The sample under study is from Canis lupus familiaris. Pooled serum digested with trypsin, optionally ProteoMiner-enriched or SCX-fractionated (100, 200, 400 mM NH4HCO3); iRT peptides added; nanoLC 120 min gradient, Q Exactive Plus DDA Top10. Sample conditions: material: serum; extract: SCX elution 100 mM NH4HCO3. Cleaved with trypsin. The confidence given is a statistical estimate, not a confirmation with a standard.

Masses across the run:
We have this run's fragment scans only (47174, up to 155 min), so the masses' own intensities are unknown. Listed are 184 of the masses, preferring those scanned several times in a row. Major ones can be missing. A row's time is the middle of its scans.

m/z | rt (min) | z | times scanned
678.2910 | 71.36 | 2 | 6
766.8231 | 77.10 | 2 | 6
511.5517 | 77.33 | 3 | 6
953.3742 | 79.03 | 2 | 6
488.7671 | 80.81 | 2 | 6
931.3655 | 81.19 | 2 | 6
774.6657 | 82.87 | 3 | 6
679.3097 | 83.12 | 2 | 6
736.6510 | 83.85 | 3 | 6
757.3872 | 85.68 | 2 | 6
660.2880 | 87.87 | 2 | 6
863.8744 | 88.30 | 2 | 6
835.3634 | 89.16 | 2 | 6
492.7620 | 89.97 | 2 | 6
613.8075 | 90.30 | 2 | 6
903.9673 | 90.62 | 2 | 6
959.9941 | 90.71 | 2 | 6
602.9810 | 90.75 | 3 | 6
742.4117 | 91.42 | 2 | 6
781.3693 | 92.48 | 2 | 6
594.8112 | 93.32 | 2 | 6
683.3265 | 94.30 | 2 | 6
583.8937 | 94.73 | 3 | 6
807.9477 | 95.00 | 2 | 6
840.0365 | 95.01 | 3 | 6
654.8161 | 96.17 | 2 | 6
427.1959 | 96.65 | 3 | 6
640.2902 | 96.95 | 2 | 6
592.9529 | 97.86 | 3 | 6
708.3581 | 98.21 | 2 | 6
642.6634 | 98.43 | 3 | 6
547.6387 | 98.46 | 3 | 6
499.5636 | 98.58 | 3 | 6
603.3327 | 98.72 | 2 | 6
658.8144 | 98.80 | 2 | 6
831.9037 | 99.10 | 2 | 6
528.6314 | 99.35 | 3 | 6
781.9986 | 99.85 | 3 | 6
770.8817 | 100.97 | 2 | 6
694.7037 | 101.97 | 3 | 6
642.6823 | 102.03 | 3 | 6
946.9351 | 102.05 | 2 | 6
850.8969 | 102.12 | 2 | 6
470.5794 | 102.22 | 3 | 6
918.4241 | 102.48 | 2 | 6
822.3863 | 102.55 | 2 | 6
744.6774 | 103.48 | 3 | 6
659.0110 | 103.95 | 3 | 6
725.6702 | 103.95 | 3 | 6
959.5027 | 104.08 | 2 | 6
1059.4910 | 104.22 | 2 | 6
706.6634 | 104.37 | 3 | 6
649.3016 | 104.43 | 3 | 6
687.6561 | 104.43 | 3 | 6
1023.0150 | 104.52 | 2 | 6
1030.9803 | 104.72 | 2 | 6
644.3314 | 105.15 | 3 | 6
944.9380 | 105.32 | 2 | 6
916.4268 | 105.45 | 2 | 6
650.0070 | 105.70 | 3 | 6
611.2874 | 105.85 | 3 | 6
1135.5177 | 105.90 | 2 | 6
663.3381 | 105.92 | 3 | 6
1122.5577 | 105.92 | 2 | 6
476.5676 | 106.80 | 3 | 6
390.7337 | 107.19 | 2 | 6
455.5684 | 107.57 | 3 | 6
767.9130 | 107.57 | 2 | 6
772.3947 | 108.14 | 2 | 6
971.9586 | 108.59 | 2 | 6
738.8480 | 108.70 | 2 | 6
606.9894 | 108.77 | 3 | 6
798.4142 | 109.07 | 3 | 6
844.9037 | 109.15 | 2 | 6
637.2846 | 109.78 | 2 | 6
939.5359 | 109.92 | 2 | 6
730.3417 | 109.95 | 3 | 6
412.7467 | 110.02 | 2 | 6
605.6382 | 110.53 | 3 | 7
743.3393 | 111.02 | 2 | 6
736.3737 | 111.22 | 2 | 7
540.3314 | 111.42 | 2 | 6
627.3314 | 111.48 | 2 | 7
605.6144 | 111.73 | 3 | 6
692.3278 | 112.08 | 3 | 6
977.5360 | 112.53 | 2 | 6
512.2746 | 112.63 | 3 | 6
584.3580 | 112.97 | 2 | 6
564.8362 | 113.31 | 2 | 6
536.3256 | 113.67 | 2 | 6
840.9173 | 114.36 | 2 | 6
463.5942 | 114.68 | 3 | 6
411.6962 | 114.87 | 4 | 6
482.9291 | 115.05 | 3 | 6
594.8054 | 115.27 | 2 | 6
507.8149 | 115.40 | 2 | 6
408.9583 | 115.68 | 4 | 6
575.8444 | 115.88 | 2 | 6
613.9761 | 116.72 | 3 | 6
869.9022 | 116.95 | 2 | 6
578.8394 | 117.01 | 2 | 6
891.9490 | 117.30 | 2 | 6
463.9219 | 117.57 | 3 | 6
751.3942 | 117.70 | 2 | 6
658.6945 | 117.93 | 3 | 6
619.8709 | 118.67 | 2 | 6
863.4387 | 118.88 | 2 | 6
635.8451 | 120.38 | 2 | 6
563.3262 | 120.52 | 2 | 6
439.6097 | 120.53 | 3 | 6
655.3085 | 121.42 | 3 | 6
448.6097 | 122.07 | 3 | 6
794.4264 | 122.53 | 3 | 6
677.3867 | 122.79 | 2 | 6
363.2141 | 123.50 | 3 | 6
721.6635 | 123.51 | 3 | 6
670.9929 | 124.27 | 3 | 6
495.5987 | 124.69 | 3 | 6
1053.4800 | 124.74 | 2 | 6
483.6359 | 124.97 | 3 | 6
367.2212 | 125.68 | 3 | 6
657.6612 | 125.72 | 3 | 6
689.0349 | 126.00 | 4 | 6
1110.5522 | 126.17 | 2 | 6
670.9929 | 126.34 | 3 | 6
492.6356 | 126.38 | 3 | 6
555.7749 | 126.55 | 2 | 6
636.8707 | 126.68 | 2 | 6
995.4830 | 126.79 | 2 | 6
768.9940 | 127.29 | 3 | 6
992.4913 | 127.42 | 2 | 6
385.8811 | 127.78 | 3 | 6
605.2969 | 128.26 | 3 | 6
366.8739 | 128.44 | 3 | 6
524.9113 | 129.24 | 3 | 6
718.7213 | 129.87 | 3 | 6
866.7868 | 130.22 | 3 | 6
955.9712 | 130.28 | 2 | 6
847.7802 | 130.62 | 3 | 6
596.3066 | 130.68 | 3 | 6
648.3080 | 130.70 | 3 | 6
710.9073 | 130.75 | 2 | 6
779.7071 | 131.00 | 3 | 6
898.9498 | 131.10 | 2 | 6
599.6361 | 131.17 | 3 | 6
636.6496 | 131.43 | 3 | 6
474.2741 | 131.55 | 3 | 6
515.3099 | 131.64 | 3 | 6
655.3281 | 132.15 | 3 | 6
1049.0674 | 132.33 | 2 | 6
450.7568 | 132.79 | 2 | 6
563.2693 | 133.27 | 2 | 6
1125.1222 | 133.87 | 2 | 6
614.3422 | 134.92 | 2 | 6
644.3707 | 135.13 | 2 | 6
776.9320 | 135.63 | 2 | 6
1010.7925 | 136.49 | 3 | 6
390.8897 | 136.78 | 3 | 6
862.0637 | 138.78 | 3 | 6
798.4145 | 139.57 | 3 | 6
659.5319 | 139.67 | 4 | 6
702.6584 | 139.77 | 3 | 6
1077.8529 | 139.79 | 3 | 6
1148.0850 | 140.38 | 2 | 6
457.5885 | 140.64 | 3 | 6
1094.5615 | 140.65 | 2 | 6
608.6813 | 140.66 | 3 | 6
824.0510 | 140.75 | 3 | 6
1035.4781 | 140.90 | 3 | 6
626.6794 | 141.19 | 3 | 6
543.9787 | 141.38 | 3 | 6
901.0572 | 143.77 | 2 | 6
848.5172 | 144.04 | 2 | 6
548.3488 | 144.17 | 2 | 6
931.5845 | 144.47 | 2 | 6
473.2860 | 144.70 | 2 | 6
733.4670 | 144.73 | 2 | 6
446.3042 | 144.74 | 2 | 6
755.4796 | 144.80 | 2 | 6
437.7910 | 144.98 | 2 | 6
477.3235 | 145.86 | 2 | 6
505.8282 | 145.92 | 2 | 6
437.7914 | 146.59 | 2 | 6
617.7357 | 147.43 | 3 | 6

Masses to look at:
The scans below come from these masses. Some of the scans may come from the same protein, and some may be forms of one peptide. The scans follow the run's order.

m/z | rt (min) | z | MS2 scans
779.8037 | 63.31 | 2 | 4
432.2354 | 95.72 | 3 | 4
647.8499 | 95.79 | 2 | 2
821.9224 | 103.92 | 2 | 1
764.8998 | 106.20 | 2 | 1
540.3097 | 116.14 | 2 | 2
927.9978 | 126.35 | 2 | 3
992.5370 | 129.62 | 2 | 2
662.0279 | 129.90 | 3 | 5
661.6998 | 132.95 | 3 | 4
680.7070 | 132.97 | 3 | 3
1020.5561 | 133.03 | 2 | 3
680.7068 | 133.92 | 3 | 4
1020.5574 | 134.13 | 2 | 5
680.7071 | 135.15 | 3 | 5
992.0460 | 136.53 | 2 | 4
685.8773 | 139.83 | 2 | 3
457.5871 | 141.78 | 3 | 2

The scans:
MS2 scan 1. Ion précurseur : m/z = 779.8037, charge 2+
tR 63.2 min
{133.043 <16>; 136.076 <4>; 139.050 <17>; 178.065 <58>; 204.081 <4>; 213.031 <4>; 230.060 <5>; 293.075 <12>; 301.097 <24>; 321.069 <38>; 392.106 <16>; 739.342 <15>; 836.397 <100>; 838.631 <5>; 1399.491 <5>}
Interpretation: C(cam)C(cam)ATDDPPTC(cam)YAK
Match confidence: probable
Assigned peaks: y6 739.342, y7 836.397, b2 321.069, b3 392.106, a1 133.043, a2 293.075, immonium Y 136.076

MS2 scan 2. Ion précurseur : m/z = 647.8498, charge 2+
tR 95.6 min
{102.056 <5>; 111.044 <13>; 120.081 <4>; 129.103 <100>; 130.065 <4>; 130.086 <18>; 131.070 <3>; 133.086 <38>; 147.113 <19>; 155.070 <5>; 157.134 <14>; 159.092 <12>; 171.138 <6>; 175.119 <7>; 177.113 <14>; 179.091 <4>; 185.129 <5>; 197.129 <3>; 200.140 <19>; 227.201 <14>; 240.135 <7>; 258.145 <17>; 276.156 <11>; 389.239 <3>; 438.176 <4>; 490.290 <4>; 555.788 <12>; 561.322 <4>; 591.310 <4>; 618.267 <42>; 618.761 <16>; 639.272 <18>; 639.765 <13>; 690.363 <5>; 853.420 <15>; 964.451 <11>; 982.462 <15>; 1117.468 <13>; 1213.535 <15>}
Interpretation: LAKEYEATLEK
Match confidence: confident
Assigned peaks: y1 147.113, y2 276.156, y3 389.239, y4 490.290, y5 561.322, y6 690.363, y7 853.420, y8 982.462, y9++ 555.788, y10++ 591.310, b2 185.129, y1-H2O 129.103, y1-NH3 130.086, y2-H2O 258.145, y8-H2O 964.451, a2 157.134, immonium E 102.056

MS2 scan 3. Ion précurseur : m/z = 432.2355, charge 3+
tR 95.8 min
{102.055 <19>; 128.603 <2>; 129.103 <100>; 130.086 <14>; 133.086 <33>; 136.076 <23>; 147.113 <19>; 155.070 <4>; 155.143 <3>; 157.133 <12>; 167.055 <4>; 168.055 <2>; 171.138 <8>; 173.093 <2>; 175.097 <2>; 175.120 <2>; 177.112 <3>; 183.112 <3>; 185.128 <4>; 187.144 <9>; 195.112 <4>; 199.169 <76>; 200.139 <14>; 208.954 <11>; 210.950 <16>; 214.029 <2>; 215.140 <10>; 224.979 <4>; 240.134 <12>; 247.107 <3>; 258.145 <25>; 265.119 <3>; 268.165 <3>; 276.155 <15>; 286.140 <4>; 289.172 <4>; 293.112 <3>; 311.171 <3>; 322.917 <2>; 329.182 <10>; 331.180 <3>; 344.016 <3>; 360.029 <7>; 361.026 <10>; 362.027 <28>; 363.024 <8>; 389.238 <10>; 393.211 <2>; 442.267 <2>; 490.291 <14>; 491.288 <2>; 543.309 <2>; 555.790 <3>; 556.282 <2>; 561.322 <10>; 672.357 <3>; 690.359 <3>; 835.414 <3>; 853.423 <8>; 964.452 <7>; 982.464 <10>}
The same neutral mass as scan 2, in a different charge state and at about the same time. The peaks in common include scan 2's y2, y3, y4, y5, y6, y7, y8 and y9++.
Interpretation: LAKEYEATLEK
Match confidence: confident
Assigned peaks: y1 147.113, y2 276.155, y3 389.238, y4 490.291, y5 561.322, y6 690.359, y7 853.423, y8 982.464, y9++ 555.790, b2 185.128, b4 442.267, y1-H2O 129.103, y1-NH3 130.086, y2-H2O 258.145, y5-H2O 543.309, y6-H2O 672.357, y7-H2O 835.414, y8-H2O 964.452, a2 157.133, int. AKE-H2O 311.171, int. AKE 329.182, immonium E 102.055, immonium Y 136.076

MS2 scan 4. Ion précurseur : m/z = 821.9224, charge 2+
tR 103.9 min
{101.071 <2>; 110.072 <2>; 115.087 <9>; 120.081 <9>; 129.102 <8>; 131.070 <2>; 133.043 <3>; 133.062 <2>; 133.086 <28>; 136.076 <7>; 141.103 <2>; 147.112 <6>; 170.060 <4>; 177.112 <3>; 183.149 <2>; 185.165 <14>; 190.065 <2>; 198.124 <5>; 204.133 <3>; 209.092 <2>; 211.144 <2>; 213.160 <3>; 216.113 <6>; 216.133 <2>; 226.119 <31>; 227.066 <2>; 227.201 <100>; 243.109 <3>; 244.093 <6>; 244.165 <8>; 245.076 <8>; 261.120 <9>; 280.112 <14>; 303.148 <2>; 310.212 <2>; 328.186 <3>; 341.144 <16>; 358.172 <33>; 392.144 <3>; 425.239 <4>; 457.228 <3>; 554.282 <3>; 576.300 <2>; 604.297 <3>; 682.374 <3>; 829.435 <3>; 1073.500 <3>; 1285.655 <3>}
Interpretation: VLDEFKPLVDEPQN
Match confidence: confident
Assigned peaks: y1 133.062, y2 261.120, y3 358.172, b2 213.160, b3 328.186, b4 457.228, b5 604.297, b7 829.435, b11 1285.655, y2-H2O 243.109, y2-NH3 244.093, y3-NH3 341.144, a2 185.165, a5 576.300, int. PLV 310.212, int. DEF 392.144, int. PLVD 425.239, int. PLVDE 554.282, immonium Q 101.071, immonium F 120.081

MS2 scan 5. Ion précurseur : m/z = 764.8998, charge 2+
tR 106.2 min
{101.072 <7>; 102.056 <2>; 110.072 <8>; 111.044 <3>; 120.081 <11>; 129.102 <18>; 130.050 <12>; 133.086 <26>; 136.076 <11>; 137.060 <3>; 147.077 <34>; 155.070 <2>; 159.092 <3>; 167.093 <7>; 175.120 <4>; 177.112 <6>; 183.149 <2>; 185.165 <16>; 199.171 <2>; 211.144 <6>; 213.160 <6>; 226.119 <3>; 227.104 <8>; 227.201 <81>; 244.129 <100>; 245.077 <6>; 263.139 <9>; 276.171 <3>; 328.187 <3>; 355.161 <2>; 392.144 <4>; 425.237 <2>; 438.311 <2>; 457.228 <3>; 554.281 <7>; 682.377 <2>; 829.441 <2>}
Against scan 4, this peptide measures about 114.05 Da lighter. The peaks in common include scan 4's b2, b3, b4 and b7. Shifted by that mass: that scan's y2 to 147.077 (y1 here), y3 to 244.129 (y2 here).
Interpretation: VLDEFKPLVDEPQ
Match confidence: confident
Assigned peaks: y1 147.077, y2 244.129, b2 213.160, b3 328.187, b4 457.228, b7 829.441, y1-NH3 130.050, y2-H2O 226.119, y2-NH3 227.104, y3-H2O 355.161, a2 185.165, int. PL-CO 183.149, int. PL 211.144, int. DE 245.077, int. FK 276.171, int. DEF 392.144, int. PLVD 425.237, int. KPLV 438.311, int. PLVDE 554.281, immonium Q 101.072, immonium E 102.056, immonium F 120.081

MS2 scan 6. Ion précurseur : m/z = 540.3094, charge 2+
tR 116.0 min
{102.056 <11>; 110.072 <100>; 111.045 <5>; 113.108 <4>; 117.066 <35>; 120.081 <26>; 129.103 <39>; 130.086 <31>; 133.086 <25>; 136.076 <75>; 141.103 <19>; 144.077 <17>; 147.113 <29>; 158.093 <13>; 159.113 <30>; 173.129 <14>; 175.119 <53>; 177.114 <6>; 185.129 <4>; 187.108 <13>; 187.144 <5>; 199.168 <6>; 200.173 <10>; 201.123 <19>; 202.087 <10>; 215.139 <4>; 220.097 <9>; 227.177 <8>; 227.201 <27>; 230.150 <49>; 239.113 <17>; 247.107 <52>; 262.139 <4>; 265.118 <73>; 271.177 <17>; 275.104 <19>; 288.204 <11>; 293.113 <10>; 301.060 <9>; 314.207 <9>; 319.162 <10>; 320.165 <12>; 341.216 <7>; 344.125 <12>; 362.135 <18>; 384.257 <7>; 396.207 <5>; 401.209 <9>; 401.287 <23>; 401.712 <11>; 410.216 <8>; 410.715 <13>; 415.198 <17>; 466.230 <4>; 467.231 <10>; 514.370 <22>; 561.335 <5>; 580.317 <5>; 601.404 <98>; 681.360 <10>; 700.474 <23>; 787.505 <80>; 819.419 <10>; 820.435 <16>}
Interpretation: EYSVSLLLR
Match confidence: confident
Assigned peaks: y1 175.119, y2 288.204, y3 401.287, y4 514.370, y5 601.404, y6 700.474, y7 787.505, b2 293.113, y1-NH3 158.093, y2-NH3 271.177, y3-NH3 384.257, b2-H2O 275.104, b3-H2O 362.135, a1 102.056, a2 265.118, int. SV-CO 159.113, int. SL-CO 173.129, int. SV 187.108, int. SL 201.123, int. LL 227.177, int. SLL 314.207, immonium Y 136.076

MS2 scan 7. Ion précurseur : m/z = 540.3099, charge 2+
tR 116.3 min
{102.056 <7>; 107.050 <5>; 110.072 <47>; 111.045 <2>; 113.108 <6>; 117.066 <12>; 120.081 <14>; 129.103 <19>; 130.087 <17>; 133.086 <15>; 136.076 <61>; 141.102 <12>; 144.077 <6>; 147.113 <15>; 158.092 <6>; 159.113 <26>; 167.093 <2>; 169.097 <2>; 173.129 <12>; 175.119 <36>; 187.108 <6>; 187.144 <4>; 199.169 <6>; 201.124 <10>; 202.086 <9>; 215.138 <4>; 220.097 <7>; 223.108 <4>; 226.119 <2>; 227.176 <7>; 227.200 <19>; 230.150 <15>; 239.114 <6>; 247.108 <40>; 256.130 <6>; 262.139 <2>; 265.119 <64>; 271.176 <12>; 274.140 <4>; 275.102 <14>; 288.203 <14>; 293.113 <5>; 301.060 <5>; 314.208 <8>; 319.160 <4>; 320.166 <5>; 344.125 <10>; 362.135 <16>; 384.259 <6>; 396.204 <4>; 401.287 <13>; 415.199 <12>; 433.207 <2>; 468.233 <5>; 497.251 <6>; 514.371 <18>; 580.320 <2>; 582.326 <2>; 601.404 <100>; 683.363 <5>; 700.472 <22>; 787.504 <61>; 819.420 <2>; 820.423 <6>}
The same precursor as scan 6 and at about the same time. Recurring here: that scan's b2, y1, y2, y3, y4, y5, y6 and y7.
Interpretation: EYSVSLLLR
Match confidence: confident
Assigned peaks: y1 175.119, y2 288.203, y3 401.287, y4 514.371, y5 601.404, y6 700.472, y7 787.504, b2 293.113, y1-NH3 158.092, y2-NH3 271.176, y3-NH3 384.259, b2-H2O 275.102, b3-H2O 362.135, a1 102.056, a2 265.119, int. SV-CO 159.113, int. SV-H2O 169.097, int. SL-CO 173.129, int. SV 187.108, int. SL 201.124, int. LL 227.176, int. SVS-H2O 256.130, int. SVS 274.140, int. SLL 314.208, immonium Y 136.076

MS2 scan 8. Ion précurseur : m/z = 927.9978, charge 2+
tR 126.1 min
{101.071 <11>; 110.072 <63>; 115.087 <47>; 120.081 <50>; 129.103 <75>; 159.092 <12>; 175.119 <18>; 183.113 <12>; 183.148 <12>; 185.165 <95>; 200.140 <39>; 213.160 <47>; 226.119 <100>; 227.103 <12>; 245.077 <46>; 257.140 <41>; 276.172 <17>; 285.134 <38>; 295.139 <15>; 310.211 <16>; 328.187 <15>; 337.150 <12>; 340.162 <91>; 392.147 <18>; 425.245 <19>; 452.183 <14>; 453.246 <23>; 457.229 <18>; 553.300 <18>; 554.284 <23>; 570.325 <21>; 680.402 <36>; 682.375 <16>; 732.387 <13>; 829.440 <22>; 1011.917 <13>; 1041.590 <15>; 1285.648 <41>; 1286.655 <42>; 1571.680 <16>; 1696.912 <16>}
Relative to scan 4, the neutral mass is about 212.15 Da heavier. Shared peaks include that scan's b2, b3, b4, b7 and b11. Shifted by that mass: scan 4's y3 to 570.325 (y5 here).
Interpretation: VLDEFKPLVDEPQNLV
Match confidence: probable
Assigned peaks: y5 570.325, b2 213.160, b3 328.187, b4 457.229, b6 732.387, b7 829.440, b9 1041.590, b11 1285.648, y5-NH3 553.300, a2 185.165, int. PLV 310.211, int. PQN 340.162, int. DEF 392.147, int. PQNL 453.246, int. PLVDE 554.284, immonium Q 101.071, immonium F 120.081, b11 M+1 1286.655

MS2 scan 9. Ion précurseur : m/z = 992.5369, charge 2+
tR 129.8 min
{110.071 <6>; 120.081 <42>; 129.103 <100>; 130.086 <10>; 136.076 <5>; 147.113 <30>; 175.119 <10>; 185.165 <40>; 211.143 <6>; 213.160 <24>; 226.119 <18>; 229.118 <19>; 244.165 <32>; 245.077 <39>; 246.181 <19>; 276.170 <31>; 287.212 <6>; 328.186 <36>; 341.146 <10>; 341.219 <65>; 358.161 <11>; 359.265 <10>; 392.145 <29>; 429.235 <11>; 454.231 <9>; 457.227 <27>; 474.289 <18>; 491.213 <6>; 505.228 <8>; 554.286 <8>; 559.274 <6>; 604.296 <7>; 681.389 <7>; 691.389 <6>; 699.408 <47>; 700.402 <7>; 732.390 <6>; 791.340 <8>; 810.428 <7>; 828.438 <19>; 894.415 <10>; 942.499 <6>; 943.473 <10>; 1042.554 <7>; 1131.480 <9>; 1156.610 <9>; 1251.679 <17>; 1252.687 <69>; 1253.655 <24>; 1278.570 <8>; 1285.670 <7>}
Relative to scan 8, this peptide measures about 129.08 Da heavier. The peaks in common include scan 8's b2, b3, b4, b6 and b11. Shifted by that mass: scan 8's y5 to 699.408 (y6 here).
Interpretation: VLDEFKPLVDEPQN(deam)LVK
Match confidence: confident
Assigned peaks: y1 147.113, y2 246.181, y3 359.265, y4 474.289, y6 699.408, y7 828.438, y8 943.473, y9 1042.554, y11 1252.687, b2 213.160, b3 328.186, b4 457.227, b5 604.296, b6 732.390, b10 1156.610, b11 1285.670, y1-H2O 129.103, y1-NH3 130.086, y7-H2O 810.428, a2 185.165, a4 429.235, int. PL 211.143, int. PQ 226.119, int. LD 229.118, int. DE 245.077, int. FK 276.170, int. PQN(deam) 341.146, int. LDE 358.161, int. DEF 392.145, int. PQN(deam)L 454.231, int. LDEF 505.228, int. PLVDE 554.286, immonium F 120.081

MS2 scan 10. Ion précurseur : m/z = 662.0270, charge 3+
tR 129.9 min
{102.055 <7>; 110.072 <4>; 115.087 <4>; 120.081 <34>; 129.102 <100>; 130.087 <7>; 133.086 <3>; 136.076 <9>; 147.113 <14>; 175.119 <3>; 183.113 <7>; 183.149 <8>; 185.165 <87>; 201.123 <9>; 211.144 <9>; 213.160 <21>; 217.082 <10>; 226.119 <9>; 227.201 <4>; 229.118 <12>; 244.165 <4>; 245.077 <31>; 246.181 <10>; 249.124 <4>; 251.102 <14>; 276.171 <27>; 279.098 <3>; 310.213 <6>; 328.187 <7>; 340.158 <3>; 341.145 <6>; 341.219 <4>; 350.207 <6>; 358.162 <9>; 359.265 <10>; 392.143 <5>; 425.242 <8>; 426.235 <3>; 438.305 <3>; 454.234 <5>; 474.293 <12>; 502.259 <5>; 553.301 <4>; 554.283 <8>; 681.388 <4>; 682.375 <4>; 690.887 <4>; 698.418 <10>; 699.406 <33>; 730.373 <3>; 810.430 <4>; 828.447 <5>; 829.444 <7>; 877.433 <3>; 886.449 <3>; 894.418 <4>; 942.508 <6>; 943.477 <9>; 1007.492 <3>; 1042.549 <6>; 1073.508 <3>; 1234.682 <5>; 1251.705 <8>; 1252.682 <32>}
The same neutral mass as scan 9, in a different charge state and at about the same time. The peaks in common include scan 9's y2, y3, y4, y6, y7, y8, y9 and y11.
Interpretation: VLDEFKPLVDEPQN(deam)LVK
Match confidence: confident
Assigned peaks: y1 147.113, y2 246.181, y3 359.265, y4 474.293, y6 699.406, y6++ 350.207, y7 828.447, y8 943.477, y9 1042.549, y11 1252.682, y12++ 690.887, y15++ 886.449, b2 213.160, b3 328.187, b7 829.444, y1-H2O 129.102, y1-NH3 130.087, y6-NH3 682.375, y7-H2O 810.430, y11-H2O 1234.682, a2 185.165, int. PL-CO 183.149, int. LD-CO 201.123, int. PL 211.144, int. DE-CO 217.082, int. PQ 226.119, int. LD 229.118, int. DE 245.077, int. FK 276.171, int. PLV 310.213, int. PQN(deam) 341.145, int. LDE 358.162, int. DEF 392.143, int. PLVD 425.242, int. KPLV 438.305, int. PQN(deam)L 454.234, int. PQN(deam)LV 553.301, int. PLVDE 554.283, immonium E 102.055, immonium F 120.081

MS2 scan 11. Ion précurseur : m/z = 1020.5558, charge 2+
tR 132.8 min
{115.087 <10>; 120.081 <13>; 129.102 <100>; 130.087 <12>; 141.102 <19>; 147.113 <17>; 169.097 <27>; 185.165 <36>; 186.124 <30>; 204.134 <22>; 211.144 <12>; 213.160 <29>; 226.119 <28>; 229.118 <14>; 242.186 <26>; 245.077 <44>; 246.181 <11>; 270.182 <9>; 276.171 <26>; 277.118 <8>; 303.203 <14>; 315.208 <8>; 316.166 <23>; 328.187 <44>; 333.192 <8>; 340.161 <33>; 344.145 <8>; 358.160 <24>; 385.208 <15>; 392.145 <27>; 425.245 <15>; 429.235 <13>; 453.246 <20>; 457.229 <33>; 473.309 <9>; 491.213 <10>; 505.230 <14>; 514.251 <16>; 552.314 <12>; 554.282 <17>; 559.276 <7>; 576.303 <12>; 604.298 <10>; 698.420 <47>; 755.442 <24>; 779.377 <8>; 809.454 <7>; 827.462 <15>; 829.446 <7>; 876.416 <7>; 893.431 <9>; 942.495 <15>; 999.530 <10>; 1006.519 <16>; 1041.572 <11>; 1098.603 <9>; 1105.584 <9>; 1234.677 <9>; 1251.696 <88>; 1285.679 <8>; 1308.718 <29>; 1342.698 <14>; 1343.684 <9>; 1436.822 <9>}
Relative to scan 9, this peptide measures about 56.04 Da heavier. Shared peaks include that scan's b2, b3, b4, b5, y1 and y2.
Interpretation: VLDEFK(cam)PLVDEPQNLVK
Match confidence: likely
Assigned peaks: y1 147.113, y2 246.181, y4 473.309, y6 698.420, y7 827.462, y8 942.495, y11 1251.696, y12 1436.822, b2 213.160, b3 328.187, b4 457.229, b5 604.298, b11 1342.698, y1-H2O 129.102, y1-NH3 130.087, y7-H2O 809.454, y11-NH3 1234.677, a2 185.165, a4 429.235, a5 576.303, int. PQN 340.161, int. VDE 344.145, int. LDE 358.160, int. DEF 392.145, int. PQNL 453.246, int. LDEF 505.230, int. PQNLV 552.314, int. PLVDE 554.282, immonium F 120.081

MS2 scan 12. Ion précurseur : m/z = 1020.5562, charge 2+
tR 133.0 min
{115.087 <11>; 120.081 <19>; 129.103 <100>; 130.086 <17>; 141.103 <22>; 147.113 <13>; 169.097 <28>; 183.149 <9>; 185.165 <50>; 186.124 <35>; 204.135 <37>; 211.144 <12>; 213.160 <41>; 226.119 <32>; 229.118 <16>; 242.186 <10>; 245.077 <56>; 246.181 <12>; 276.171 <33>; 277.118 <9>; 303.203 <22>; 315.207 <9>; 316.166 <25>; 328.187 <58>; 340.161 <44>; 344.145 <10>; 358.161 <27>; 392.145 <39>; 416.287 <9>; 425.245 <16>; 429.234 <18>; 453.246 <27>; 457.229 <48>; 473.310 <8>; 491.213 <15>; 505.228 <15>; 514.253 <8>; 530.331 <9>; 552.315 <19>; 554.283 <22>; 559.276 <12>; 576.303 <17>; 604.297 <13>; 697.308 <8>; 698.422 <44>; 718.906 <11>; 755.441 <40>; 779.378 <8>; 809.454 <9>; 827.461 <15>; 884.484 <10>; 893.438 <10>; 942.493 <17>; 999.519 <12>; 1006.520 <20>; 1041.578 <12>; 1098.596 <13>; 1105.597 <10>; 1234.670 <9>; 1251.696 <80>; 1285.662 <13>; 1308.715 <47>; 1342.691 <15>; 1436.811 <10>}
Interpretation: VLDEFK(cam)PLVDEPQNLVK
Match confidence: possible
Next best: VLDEFKPLVD(cam)EPQNLVK (unlikely)
Assigned peaks for the leading candidate: y1 147.113, y2 246.181, y4 473.310, y6 698.422, y7 827.461, y8 942.493, y11 1251.696, y12 1436.811, y12++ 718.906, b2 213.160, b3 328.187, b4 457.229, b5 604.297, b11 1342.691, y1-H2O 129.103, y1-NH3 130.086, y7-H2O 809.454, y11-NH3 1234.670, a2 185.165, a4 429.234, a5 576.303, int. PQN 340.161, int. VDE 344.145, int. LDE 358.161, int. DEF 392.145, int. PQNL 453.246, int. LDEF 505.228, int. PQNLV 552.315, int. PLVDE 554.283, immonium F 120.081

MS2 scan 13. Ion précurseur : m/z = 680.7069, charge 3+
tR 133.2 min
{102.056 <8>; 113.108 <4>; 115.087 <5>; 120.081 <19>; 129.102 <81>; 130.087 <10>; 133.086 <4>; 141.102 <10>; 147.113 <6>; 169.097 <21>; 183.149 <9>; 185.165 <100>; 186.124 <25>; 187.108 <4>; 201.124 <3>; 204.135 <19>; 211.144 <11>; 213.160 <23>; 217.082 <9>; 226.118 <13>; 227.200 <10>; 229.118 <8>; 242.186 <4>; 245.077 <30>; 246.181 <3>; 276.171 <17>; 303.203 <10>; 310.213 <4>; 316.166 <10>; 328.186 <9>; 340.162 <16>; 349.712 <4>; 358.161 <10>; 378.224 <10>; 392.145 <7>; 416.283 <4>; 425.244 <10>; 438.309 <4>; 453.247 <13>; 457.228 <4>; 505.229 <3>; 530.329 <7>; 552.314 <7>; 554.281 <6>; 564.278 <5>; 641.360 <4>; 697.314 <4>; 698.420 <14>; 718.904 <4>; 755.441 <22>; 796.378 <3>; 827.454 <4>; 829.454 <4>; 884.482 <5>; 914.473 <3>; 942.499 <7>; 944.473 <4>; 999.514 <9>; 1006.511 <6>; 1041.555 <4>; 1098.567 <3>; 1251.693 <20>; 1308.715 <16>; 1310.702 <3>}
Interpretation: unknown

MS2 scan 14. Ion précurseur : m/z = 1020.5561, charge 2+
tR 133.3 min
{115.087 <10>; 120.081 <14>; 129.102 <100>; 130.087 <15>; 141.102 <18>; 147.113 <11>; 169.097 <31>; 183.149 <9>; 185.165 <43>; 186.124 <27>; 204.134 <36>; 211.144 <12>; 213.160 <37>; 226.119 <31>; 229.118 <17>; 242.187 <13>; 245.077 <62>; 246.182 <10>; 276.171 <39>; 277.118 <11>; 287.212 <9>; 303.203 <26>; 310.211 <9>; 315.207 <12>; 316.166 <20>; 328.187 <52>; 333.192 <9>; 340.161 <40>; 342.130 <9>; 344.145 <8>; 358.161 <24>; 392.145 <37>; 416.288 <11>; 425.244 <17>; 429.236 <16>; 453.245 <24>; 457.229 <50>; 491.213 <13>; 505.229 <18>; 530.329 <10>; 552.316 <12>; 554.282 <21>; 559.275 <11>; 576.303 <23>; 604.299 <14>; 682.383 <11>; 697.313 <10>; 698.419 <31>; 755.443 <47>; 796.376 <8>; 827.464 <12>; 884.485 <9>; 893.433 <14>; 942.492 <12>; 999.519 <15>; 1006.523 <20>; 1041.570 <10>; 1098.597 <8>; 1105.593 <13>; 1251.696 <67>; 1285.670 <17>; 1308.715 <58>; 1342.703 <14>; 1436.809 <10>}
Interpretation: no peptide assigned

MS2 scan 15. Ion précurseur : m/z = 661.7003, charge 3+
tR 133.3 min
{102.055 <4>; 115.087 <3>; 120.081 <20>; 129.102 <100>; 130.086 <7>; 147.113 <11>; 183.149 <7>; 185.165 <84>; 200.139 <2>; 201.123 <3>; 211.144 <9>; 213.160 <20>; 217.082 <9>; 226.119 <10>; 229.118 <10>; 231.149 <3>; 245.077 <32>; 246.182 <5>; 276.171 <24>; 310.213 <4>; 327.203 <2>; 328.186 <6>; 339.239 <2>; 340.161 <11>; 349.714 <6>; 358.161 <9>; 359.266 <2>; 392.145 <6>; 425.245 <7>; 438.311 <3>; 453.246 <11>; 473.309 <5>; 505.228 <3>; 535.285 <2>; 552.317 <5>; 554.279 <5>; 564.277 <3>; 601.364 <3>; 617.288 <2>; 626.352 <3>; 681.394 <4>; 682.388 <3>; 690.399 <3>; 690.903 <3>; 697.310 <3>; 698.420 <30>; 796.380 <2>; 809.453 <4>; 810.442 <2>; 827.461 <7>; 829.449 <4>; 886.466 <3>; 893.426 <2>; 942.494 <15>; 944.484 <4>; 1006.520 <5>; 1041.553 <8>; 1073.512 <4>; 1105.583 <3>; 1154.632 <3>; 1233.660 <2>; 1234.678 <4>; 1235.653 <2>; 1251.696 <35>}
Compared with scan 10, the neutral mass is about 0.98 Da lighter. Recurring here: that scan's b2, b3, b7, y1, y2 and y3. Moved by the same mass, divided by the ion's charge: scan 10's y4 to 473.309, y6 to 698.420, y6++ to 349.714, y7 to 827.461, y8 to 942.494.
Interpretation: VLDEFKPLVDEPQNLVK
Match confidence: confident
Assigned peaks: y1 147.113, y2 246.182, y3 359.266, y4 473.309, y5 601.364, y6 698.420, y6++ 349.714, y7 827.461, y8 942.494, y9 1041.553, y11 1251.696, y11++ 626.352, y12++ 690.399, b2 213.160, b3 328.186, b7 829.449, y1-H2O 129.102, y1-NH3 130.086, y6-NH3 681.394, y7-H2O 809.453, y7-NH3 810.442, y11-NH3 1234.678, a2 185.165, int. PL-CO 183.149, int. LD-CO 201.123, int. PL 211.144, int. DE-CO 217.082, int. PQ 226.119, int. LD 229.118, int. DE 245.077, int. FK 276.171, int. PLV 310.213, int. NLV 327.203, int. KPL 339.239, int. PQN 340.161, int. LDE 358.161, int. DEF 392.145, int. KPLV 438.311, int. PQNL 453.246, int. LDEF 505.228, int. PQNLV 552.317, int. PLVDE 554.279, immonium E 102.055, immonium F 120.081, y12++ M+1 690.903

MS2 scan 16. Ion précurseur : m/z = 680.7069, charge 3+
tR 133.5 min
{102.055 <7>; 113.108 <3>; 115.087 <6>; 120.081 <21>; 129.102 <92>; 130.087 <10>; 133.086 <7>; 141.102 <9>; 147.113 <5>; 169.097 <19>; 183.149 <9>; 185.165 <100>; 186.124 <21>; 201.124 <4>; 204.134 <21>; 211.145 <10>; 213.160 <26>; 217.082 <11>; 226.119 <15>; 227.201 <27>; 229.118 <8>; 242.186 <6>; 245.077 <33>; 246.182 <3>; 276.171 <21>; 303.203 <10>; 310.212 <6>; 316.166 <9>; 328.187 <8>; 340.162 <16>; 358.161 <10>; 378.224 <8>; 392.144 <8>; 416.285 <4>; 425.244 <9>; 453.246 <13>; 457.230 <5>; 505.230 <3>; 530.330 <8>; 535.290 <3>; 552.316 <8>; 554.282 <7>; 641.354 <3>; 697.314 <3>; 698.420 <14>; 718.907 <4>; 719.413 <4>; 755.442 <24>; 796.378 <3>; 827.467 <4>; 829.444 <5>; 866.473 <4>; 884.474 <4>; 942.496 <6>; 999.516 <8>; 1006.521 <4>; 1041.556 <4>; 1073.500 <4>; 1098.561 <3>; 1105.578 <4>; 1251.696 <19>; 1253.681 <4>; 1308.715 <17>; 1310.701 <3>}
Interpretation: none found

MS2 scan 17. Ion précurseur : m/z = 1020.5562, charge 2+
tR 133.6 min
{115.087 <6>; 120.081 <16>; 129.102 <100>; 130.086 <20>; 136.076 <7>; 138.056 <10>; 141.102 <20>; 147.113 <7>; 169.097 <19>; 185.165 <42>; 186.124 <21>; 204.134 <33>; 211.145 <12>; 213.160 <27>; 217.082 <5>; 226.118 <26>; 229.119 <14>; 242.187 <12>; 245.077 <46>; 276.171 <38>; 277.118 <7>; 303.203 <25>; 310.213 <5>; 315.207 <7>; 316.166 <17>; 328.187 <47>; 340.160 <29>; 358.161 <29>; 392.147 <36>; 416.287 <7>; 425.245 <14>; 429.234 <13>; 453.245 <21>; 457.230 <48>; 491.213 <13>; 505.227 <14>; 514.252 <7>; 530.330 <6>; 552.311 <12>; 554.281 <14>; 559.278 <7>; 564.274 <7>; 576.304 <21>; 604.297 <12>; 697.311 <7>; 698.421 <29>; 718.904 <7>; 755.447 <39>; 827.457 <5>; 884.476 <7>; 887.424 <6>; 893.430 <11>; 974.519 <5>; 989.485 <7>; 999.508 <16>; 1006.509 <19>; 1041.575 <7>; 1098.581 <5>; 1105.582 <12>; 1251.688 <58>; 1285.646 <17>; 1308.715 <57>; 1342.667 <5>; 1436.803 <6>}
Interpretation: no peptide assigned

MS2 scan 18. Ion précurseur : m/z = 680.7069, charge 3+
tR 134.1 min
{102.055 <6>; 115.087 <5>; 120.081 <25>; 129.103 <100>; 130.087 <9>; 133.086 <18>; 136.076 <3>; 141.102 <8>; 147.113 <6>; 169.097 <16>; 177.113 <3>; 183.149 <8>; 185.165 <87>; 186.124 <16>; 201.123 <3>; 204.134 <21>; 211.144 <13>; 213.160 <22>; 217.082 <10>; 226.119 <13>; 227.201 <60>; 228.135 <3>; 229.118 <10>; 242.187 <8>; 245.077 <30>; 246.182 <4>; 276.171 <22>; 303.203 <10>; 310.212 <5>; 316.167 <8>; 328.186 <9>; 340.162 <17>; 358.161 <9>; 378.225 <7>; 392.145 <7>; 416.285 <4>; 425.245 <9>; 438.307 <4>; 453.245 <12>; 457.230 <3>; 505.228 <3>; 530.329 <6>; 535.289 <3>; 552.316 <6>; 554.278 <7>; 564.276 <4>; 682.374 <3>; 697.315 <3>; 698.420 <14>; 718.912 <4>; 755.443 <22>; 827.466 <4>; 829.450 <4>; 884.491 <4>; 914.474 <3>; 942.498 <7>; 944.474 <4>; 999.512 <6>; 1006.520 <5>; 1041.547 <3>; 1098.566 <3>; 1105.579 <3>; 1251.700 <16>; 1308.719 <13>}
Interpretation: unassigned

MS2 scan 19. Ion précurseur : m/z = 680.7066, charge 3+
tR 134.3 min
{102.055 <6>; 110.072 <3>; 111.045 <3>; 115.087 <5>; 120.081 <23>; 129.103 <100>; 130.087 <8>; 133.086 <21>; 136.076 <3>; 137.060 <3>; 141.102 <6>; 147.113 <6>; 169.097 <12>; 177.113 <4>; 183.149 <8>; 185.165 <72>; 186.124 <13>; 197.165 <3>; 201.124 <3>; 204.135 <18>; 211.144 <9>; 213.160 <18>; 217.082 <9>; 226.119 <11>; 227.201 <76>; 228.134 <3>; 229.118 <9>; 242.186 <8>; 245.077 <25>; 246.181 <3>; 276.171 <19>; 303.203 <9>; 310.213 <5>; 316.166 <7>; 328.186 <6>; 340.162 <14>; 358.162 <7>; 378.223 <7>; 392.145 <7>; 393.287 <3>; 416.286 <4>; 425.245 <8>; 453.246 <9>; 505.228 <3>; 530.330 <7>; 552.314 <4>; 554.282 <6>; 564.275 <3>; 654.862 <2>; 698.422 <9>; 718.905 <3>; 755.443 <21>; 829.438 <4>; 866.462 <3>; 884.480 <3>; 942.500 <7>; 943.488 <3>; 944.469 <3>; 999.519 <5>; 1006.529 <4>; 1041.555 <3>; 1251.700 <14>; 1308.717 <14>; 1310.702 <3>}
Interpretation: not identified

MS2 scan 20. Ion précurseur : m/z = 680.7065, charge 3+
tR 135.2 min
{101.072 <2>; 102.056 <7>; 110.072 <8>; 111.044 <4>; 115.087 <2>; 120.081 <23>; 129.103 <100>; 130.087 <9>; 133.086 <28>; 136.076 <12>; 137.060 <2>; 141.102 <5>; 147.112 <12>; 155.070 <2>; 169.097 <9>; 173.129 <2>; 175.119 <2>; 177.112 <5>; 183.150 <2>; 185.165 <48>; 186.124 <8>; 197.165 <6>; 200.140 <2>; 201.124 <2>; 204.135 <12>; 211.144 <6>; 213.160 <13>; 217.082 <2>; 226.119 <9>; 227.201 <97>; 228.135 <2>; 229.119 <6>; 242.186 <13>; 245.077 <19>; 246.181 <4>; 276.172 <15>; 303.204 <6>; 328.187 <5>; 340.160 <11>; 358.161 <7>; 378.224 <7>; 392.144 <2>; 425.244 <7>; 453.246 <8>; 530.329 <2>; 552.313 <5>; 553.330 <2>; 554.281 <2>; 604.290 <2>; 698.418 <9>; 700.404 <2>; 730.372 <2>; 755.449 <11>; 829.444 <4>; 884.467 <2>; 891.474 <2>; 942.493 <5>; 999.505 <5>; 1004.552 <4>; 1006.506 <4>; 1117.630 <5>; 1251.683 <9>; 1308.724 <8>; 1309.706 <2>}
Interpretation: unassigned

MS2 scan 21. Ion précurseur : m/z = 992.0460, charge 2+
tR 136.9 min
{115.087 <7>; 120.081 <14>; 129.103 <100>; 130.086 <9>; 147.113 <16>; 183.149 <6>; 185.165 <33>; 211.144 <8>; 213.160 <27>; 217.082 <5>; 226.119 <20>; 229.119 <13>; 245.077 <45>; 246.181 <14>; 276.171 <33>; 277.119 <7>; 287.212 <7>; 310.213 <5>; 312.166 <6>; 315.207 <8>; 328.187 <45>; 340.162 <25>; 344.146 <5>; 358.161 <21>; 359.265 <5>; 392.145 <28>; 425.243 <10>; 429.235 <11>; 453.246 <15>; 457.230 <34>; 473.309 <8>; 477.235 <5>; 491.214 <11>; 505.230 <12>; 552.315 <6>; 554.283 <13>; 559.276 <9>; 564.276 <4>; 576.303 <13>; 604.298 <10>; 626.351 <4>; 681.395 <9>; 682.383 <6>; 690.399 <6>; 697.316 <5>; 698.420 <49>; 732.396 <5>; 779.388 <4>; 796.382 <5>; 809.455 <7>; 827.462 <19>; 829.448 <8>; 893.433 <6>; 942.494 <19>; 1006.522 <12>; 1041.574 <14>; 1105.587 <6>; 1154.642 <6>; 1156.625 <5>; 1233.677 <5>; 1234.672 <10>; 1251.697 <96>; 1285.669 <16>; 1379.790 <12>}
Same neutral mass as scan 15, at another charge, but 4 min later. Shared peaks include that scan's y3, y4, y6, y7, y8, y11, y11++ and y12++.
Interpretation: VLDEFKPLVDEPQNLVK
Match confidence: confident
Assigned peaks: y1 147.113, y2 246.181, y3 359.265, y4 473.309, y6 698.420, y7 827.462, y8 942.494, y10 1154.642, y11 1251.697, y11++ 626.351, y12 1379.790, y12++ 690.399, b2 213.160, b3 328.187, b4 457.230, b5 604.298, b6 732.396, b7 829.448, b10 1156.625, b11 1285.669, y1-H2O 129.103, y1-NH3 130.086, y6-NH3 681.395, y7-H2O 809.455, y11-H2O 1233.677, y11-NH3 1234.672, a2 185.165, a4 429.235, a5 576.303, int. PL-CO 183.149, int. PL 211.144, int. DE-CO 217.082, int. PQ 226.119, int. LD 229.119, int. DE 245.077, int. FK 276.171, int. EF 277.119, int. PLV 310.213, int. PQN 340.162, int. VDE 344.146, int. LDE 358.161, int. DEF 392.145, int. PLVD 425.243, int. PQNL 453.246, int. LDEF 505.230, int. PQNLV 552.315, int. PLVDE 554.283, immonium F 120.081

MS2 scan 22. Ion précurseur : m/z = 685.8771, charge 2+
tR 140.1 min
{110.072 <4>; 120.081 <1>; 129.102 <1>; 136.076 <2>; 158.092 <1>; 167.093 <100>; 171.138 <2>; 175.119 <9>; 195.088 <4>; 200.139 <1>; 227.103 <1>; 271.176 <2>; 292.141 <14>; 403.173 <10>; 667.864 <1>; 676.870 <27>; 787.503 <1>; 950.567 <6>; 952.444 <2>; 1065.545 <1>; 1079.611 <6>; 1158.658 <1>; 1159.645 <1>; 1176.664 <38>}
Interpretation: H(cam)PEYSVSLLLR
Match confidence: likely
Next best: (cam)-HPEYSVSLLLR (unlikely)
Assigned peaks for the leading candidate: y1 175.119, y7 787.503, y8 950.567, y9 1079.611, y10 1176.664, b2 292.141, y1-NH3 158.092, y2-NH3 271.176, y10-H2O 1158.658, y10-NH3 1159.645, b3-H2O 403.173, b8-H2O 952.444, b9-H2O 1065.545, a1 167.093, parent-H2O++ 676.870, int. PE 227.103, immonium H 110.072, immonium Y 136.076

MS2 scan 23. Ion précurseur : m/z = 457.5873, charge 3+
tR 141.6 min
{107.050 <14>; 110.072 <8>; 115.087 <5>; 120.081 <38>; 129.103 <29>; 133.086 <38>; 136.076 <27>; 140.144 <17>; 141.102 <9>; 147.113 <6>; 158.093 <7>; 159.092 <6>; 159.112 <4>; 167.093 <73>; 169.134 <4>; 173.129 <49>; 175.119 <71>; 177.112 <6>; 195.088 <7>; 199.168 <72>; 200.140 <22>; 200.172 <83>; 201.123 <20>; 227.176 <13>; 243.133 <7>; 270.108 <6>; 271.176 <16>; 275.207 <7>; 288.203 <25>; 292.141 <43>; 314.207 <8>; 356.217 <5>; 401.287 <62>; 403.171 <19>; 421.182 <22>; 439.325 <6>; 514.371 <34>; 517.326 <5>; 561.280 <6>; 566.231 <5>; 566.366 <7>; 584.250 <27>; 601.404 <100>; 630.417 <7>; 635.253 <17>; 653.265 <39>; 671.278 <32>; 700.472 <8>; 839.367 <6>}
Relative to scan 7, this peptide measures about 291.13 Da heavier. The peaks in common include that scan's y1, y2, y3, y4, y5 and y6. Moved by the same mass: scan 7's b2 to 584.250 (b4 here).
Interpretation: H(cam)PEYSVSLLLR
Match confidence: likely
Next best: (cam)-HPEYSVSLLLR (unlikely)
Assigned peaks for the leading candidate: y1 175.119, y2 288.203, y3 401.287, y4 514.371, y5 601.404, y6 700.472, b2 292.141, b3 421.182, b4 584.250, b5 671.278, y1-NH3 158.093, y2-NH3 271.176, b3-H2O 403.171, b4-H2O 566.231, b5-H2O 653.265, b7-H2O 839.367, a1 167.093, int. SL-CO 173.129, int. SL 201.123, int. LL 227.176, int. SLL 314.207, immonium H 110.072, immonium Y 136.076

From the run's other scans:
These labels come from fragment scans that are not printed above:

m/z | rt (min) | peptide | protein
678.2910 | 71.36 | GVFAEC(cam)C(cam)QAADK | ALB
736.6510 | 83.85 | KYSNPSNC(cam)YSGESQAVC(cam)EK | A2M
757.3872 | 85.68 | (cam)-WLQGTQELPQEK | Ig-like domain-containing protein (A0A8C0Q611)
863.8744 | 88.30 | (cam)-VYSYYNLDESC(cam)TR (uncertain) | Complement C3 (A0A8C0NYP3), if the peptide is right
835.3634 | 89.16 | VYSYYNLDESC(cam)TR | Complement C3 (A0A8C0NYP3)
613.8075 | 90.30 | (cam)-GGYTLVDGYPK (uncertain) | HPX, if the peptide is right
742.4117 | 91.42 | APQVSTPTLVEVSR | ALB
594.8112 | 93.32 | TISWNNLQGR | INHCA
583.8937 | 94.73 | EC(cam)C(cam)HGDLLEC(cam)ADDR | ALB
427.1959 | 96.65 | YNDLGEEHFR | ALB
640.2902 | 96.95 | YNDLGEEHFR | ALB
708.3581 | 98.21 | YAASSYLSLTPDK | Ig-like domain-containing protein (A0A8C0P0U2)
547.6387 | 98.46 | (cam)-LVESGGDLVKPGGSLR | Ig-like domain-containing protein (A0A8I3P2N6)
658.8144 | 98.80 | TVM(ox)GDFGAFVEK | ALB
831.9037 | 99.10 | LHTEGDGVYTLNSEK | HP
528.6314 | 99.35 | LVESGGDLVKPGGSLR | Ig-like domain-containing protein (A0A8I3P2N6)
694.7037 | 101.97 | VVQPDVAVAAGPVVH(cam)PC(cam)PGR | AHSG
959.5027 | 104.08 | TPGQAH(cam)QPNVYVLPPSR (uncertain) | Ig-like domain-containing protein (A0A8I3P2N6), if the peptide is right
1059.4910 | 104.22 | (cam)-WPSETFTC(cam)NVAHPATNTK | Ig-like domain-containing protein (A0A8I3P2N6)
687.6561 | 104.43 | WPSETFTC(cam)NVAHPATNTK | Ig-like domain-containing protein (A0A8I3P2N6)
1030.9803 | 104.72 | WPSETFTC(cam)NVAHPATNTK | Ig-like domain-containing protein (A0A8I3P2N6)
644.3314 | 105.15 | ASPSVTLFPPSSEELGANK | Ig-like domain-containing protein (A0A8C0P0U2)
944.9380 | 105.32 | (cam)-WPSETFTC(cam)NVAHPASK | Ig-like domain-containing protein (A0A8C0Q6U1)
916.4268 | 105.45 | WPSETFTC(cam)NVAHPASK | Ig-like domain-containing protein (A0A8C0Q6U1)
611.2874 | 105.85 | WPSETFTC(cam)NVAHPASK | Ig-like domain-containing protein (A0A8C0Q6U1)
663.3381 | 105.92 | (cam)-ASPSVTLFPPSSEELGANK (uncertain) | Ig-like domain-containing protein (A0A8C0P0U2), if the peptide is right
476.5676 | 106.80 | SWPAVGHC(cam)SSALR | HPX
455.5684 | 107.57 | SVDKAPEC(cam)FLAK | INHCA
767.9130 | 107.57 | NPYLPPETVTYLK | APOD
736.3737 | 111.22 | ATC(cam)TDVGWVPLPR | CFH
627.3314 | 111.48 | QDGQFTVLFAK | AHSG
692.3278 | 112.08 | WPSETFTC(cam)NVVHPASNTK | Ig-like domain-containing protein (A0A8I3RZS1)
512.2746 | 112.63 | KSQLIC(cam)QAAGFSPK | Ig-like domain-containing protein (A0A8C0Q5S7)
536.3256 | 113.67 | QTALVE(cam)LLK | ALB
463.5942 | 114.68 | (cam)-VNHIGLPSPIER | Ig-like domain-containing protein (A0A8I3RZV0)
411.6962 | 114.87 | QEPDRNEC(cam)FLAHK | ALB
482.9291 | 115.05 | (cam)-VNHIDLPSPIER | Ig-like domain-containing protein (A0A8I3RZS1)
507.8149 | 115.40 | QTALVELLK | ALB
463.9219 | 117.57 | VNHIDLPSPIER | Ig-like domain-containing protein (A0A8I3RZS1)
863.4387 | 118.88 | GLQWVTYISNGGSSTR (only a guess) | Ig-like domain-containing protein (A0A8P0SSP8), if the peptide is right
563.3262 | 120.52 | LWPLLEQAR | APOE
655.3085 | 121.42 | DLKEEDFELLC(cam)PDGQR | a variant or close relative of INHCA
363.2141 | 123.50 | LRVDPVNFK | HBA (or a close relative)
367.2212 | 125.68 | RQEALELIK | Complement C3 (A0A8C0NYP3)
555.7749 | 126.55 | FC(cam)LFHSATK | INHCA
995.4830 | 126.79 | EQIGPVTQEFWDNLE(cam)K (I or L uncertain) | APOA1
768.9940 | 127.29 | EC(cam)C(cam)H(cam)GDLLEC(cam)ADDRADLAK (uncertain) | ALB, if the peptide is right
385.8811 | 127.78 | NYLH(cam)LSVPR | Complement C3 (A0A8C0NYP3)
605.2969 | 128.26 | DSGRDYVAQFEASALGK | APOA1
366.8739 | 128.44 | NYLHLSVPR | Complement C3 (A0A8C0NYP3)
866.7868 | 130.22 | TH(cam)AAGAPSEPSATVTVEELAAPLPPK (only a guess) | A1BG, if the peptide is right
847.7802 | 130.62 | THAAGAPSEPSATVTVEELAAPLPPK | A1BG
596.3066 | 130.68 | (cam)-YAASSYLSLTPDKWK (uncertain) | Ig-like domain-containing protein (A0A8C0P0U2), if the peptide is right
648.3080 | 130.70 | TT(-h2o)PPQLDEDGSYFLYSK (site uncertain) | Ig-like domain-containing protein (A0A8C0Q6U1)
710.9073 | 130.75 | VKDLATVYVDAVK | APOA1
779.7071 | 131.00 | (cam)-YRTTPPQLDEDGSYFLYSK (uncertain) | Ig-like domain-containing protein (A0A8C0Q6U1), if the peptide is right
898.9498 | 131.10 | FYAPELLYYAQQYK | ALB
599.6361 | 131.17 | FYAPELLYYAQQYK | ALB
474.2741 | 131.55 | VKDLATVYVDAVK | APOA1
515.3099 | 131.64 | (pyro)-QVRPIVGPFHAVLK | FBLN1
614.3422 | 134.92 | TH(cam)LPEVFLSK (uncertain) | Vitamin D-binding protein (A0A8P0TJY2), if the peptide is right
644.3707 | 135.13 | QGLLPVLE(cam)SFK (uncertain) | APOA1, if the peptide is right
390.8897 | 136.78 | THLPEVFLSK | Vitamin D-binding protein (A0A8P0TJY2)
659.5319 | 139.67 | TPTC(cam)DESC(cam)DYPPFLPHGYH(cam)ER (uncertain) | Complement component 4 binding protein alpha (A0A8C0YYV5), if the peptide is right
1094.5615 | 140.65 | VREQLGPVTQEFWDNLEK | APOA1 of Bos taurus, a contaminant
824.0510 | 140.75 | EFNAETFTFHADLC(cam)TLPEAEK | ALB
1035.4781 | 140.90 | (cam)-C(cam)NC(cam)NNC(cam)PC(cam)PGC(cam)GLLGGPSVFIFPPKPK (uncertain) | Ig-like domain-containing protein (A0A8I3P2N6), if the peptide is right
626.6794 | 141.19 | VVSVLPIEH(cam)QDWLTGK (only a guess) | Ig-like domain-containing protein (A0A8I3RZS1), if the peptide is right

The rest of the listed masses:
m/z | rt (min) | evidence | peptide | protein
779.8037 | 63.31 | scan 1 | C(cam)C(cam)ATDDPPTC(cam)YAK | ALB
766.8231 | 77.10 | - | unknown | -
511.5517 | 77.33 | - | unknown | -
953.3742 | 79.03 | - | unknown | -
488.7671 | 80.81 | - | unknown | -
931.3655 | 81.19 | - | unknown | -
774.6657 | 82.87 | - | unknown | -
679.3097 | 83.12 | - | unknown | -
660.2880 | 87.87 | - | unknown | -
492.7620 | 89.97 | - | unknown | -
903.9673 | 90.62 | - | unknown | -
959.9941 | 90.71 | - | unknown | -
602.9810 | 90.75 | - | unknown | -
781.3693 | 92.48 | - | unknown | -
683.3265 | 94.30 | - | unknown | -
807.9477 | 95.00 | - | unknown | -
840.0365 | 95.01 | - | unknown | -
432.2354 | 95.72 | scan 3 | LAKEYEATLEK | ALB
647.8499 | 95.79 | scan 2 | LAKEYEATLEK | ALB
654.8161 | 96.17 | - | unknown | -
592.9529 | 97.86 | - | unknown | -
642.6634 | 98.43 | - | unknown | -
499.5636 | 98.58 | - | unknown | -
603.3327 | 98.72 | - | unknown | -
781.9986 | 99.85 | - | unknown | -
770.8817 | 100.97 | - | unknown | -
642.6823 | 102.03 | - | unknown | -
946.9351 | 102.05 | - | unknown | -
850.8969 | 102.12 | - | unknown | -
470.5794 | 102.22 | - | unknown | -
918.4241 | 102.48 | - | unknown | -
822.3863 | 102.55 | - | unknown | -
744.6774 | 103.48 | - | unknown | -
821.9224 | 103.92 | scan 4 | VLDEFKPLVDEPQN | ALB
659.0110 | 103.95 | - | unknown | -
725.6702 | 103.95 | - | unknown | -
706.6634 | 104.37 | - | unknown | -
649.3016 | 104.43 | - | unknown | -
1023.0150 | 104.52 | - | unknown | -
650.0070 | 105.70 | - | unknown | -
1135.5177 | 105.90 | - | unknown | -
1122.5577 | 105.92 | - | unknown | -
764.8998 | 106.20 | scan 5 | VLDEFKPLVDEPQ | ALB
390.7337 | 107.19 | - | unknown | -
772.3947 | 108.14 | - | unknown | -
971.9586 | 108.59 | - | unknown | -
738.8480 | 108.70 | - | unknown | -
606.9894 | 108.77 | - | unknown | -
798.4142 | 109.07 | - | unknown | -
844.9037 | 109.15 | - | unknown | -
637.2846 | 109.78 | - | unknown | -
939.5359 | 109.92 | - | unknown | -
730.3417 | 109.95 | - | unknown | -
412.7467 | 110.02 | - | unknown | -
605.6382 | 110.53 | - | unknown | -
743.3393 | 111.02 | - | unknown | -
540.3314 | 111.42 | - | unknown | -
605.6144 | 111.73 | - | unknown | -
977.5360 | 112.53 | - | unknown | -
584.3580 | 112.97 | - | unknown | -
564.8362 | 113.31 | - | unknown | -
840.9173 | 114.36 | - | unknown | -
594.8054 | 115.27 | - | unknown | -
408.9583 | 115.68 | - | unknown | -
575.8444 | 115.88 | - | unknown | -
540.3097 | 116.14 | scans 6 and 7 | EYSVSLLLR | ALB
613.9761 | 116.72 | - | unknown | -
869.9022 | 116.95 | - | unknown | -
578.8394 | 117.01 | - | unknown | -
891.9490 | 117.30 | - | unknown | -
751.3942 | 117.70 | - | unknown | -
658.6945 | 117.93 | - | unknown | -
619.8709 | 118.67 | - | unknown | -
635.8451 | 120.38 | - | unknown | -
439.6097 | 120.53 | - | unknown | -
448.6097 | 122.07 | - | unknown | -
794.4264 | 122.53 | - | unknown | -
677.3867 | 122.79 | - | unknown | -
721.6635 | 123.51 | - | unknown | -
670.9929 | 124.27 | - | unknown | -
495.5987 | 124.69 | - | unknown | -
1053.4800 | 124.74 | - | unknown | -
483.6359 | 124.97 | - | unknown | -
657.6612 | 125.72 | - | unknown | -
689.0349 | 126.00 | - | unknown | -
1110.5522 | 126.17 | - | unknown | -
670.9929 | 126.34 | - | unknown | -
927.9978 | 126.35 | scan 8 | VLDEFKPLVDEPQNLV | ALB
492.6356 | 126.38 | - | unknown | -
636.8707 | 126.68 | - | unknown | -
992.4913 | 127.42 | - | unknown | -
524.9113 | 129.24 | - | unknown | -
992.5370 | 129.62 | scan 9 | VLDEFKPLVDEPQN(deam)LVK | ALB
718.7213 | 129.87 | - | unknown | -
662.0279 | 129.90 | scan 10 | VLDEFKPLVDEPQN(deam)LVK | ALB
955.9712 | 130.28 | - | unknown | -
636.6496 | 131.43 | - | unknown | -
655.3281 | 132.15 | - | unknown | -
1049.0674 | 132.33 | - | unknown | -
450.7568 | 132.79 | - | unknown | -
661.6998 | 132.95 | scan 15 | VLDEFKPLVDEPQNLVK | ALB
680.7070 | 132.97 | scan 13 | unknown | -
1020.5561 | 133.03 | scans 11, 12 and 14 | VLDEFK(cam)PLVDEPQNLVK (uncertain) | ALB, if the peptide is right
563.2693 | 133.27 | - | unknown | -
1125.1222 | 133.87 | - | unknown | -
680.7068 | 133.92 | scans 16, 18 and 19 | unknown | -
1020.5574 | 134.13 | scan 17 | unknown | -
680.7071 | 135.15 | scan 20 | unknown | -
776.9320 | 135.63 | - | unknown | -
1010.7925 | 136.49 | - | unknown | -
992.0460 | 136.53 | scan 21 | VLDEFKPLVDEPQNLVK | ALB
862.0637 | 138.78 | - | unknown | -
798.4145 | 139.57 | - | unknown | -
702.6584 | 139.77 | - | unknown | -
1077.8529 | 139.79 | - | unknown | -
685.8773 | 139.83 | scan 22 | H(cam)PEYSVSLLLR (site uncertain) | ALB
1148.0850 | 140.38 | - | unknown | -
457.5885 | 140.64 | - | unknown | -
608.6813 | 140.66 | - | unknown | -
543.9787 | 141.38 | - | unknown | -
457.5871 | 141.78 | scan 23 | H(cam)PEYSVSLLLR (site uncertain) | ALB
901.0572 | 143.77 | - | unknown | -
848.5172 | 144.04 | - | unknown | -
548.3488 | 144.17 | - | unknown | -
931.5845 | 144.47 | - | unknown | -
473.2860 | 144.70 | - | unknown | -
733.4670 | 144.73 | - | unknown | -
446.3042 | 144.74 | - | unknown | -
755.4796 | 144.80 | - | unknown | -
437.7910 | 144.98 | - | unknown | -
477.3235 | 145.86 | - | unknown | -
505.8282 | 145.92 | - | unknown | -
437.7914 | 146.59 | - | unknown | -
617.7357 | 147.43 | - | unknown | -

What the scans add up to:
- Scans 1, 2, 3, 4, 5, 6, 7, 8, 9, 10, 15, 21, 22 and 23: 8 peptides of Albumin (ALB, P49822). These scans cover residues 362-413 of its 608 residues. Scans 11 and 12 may belong here too.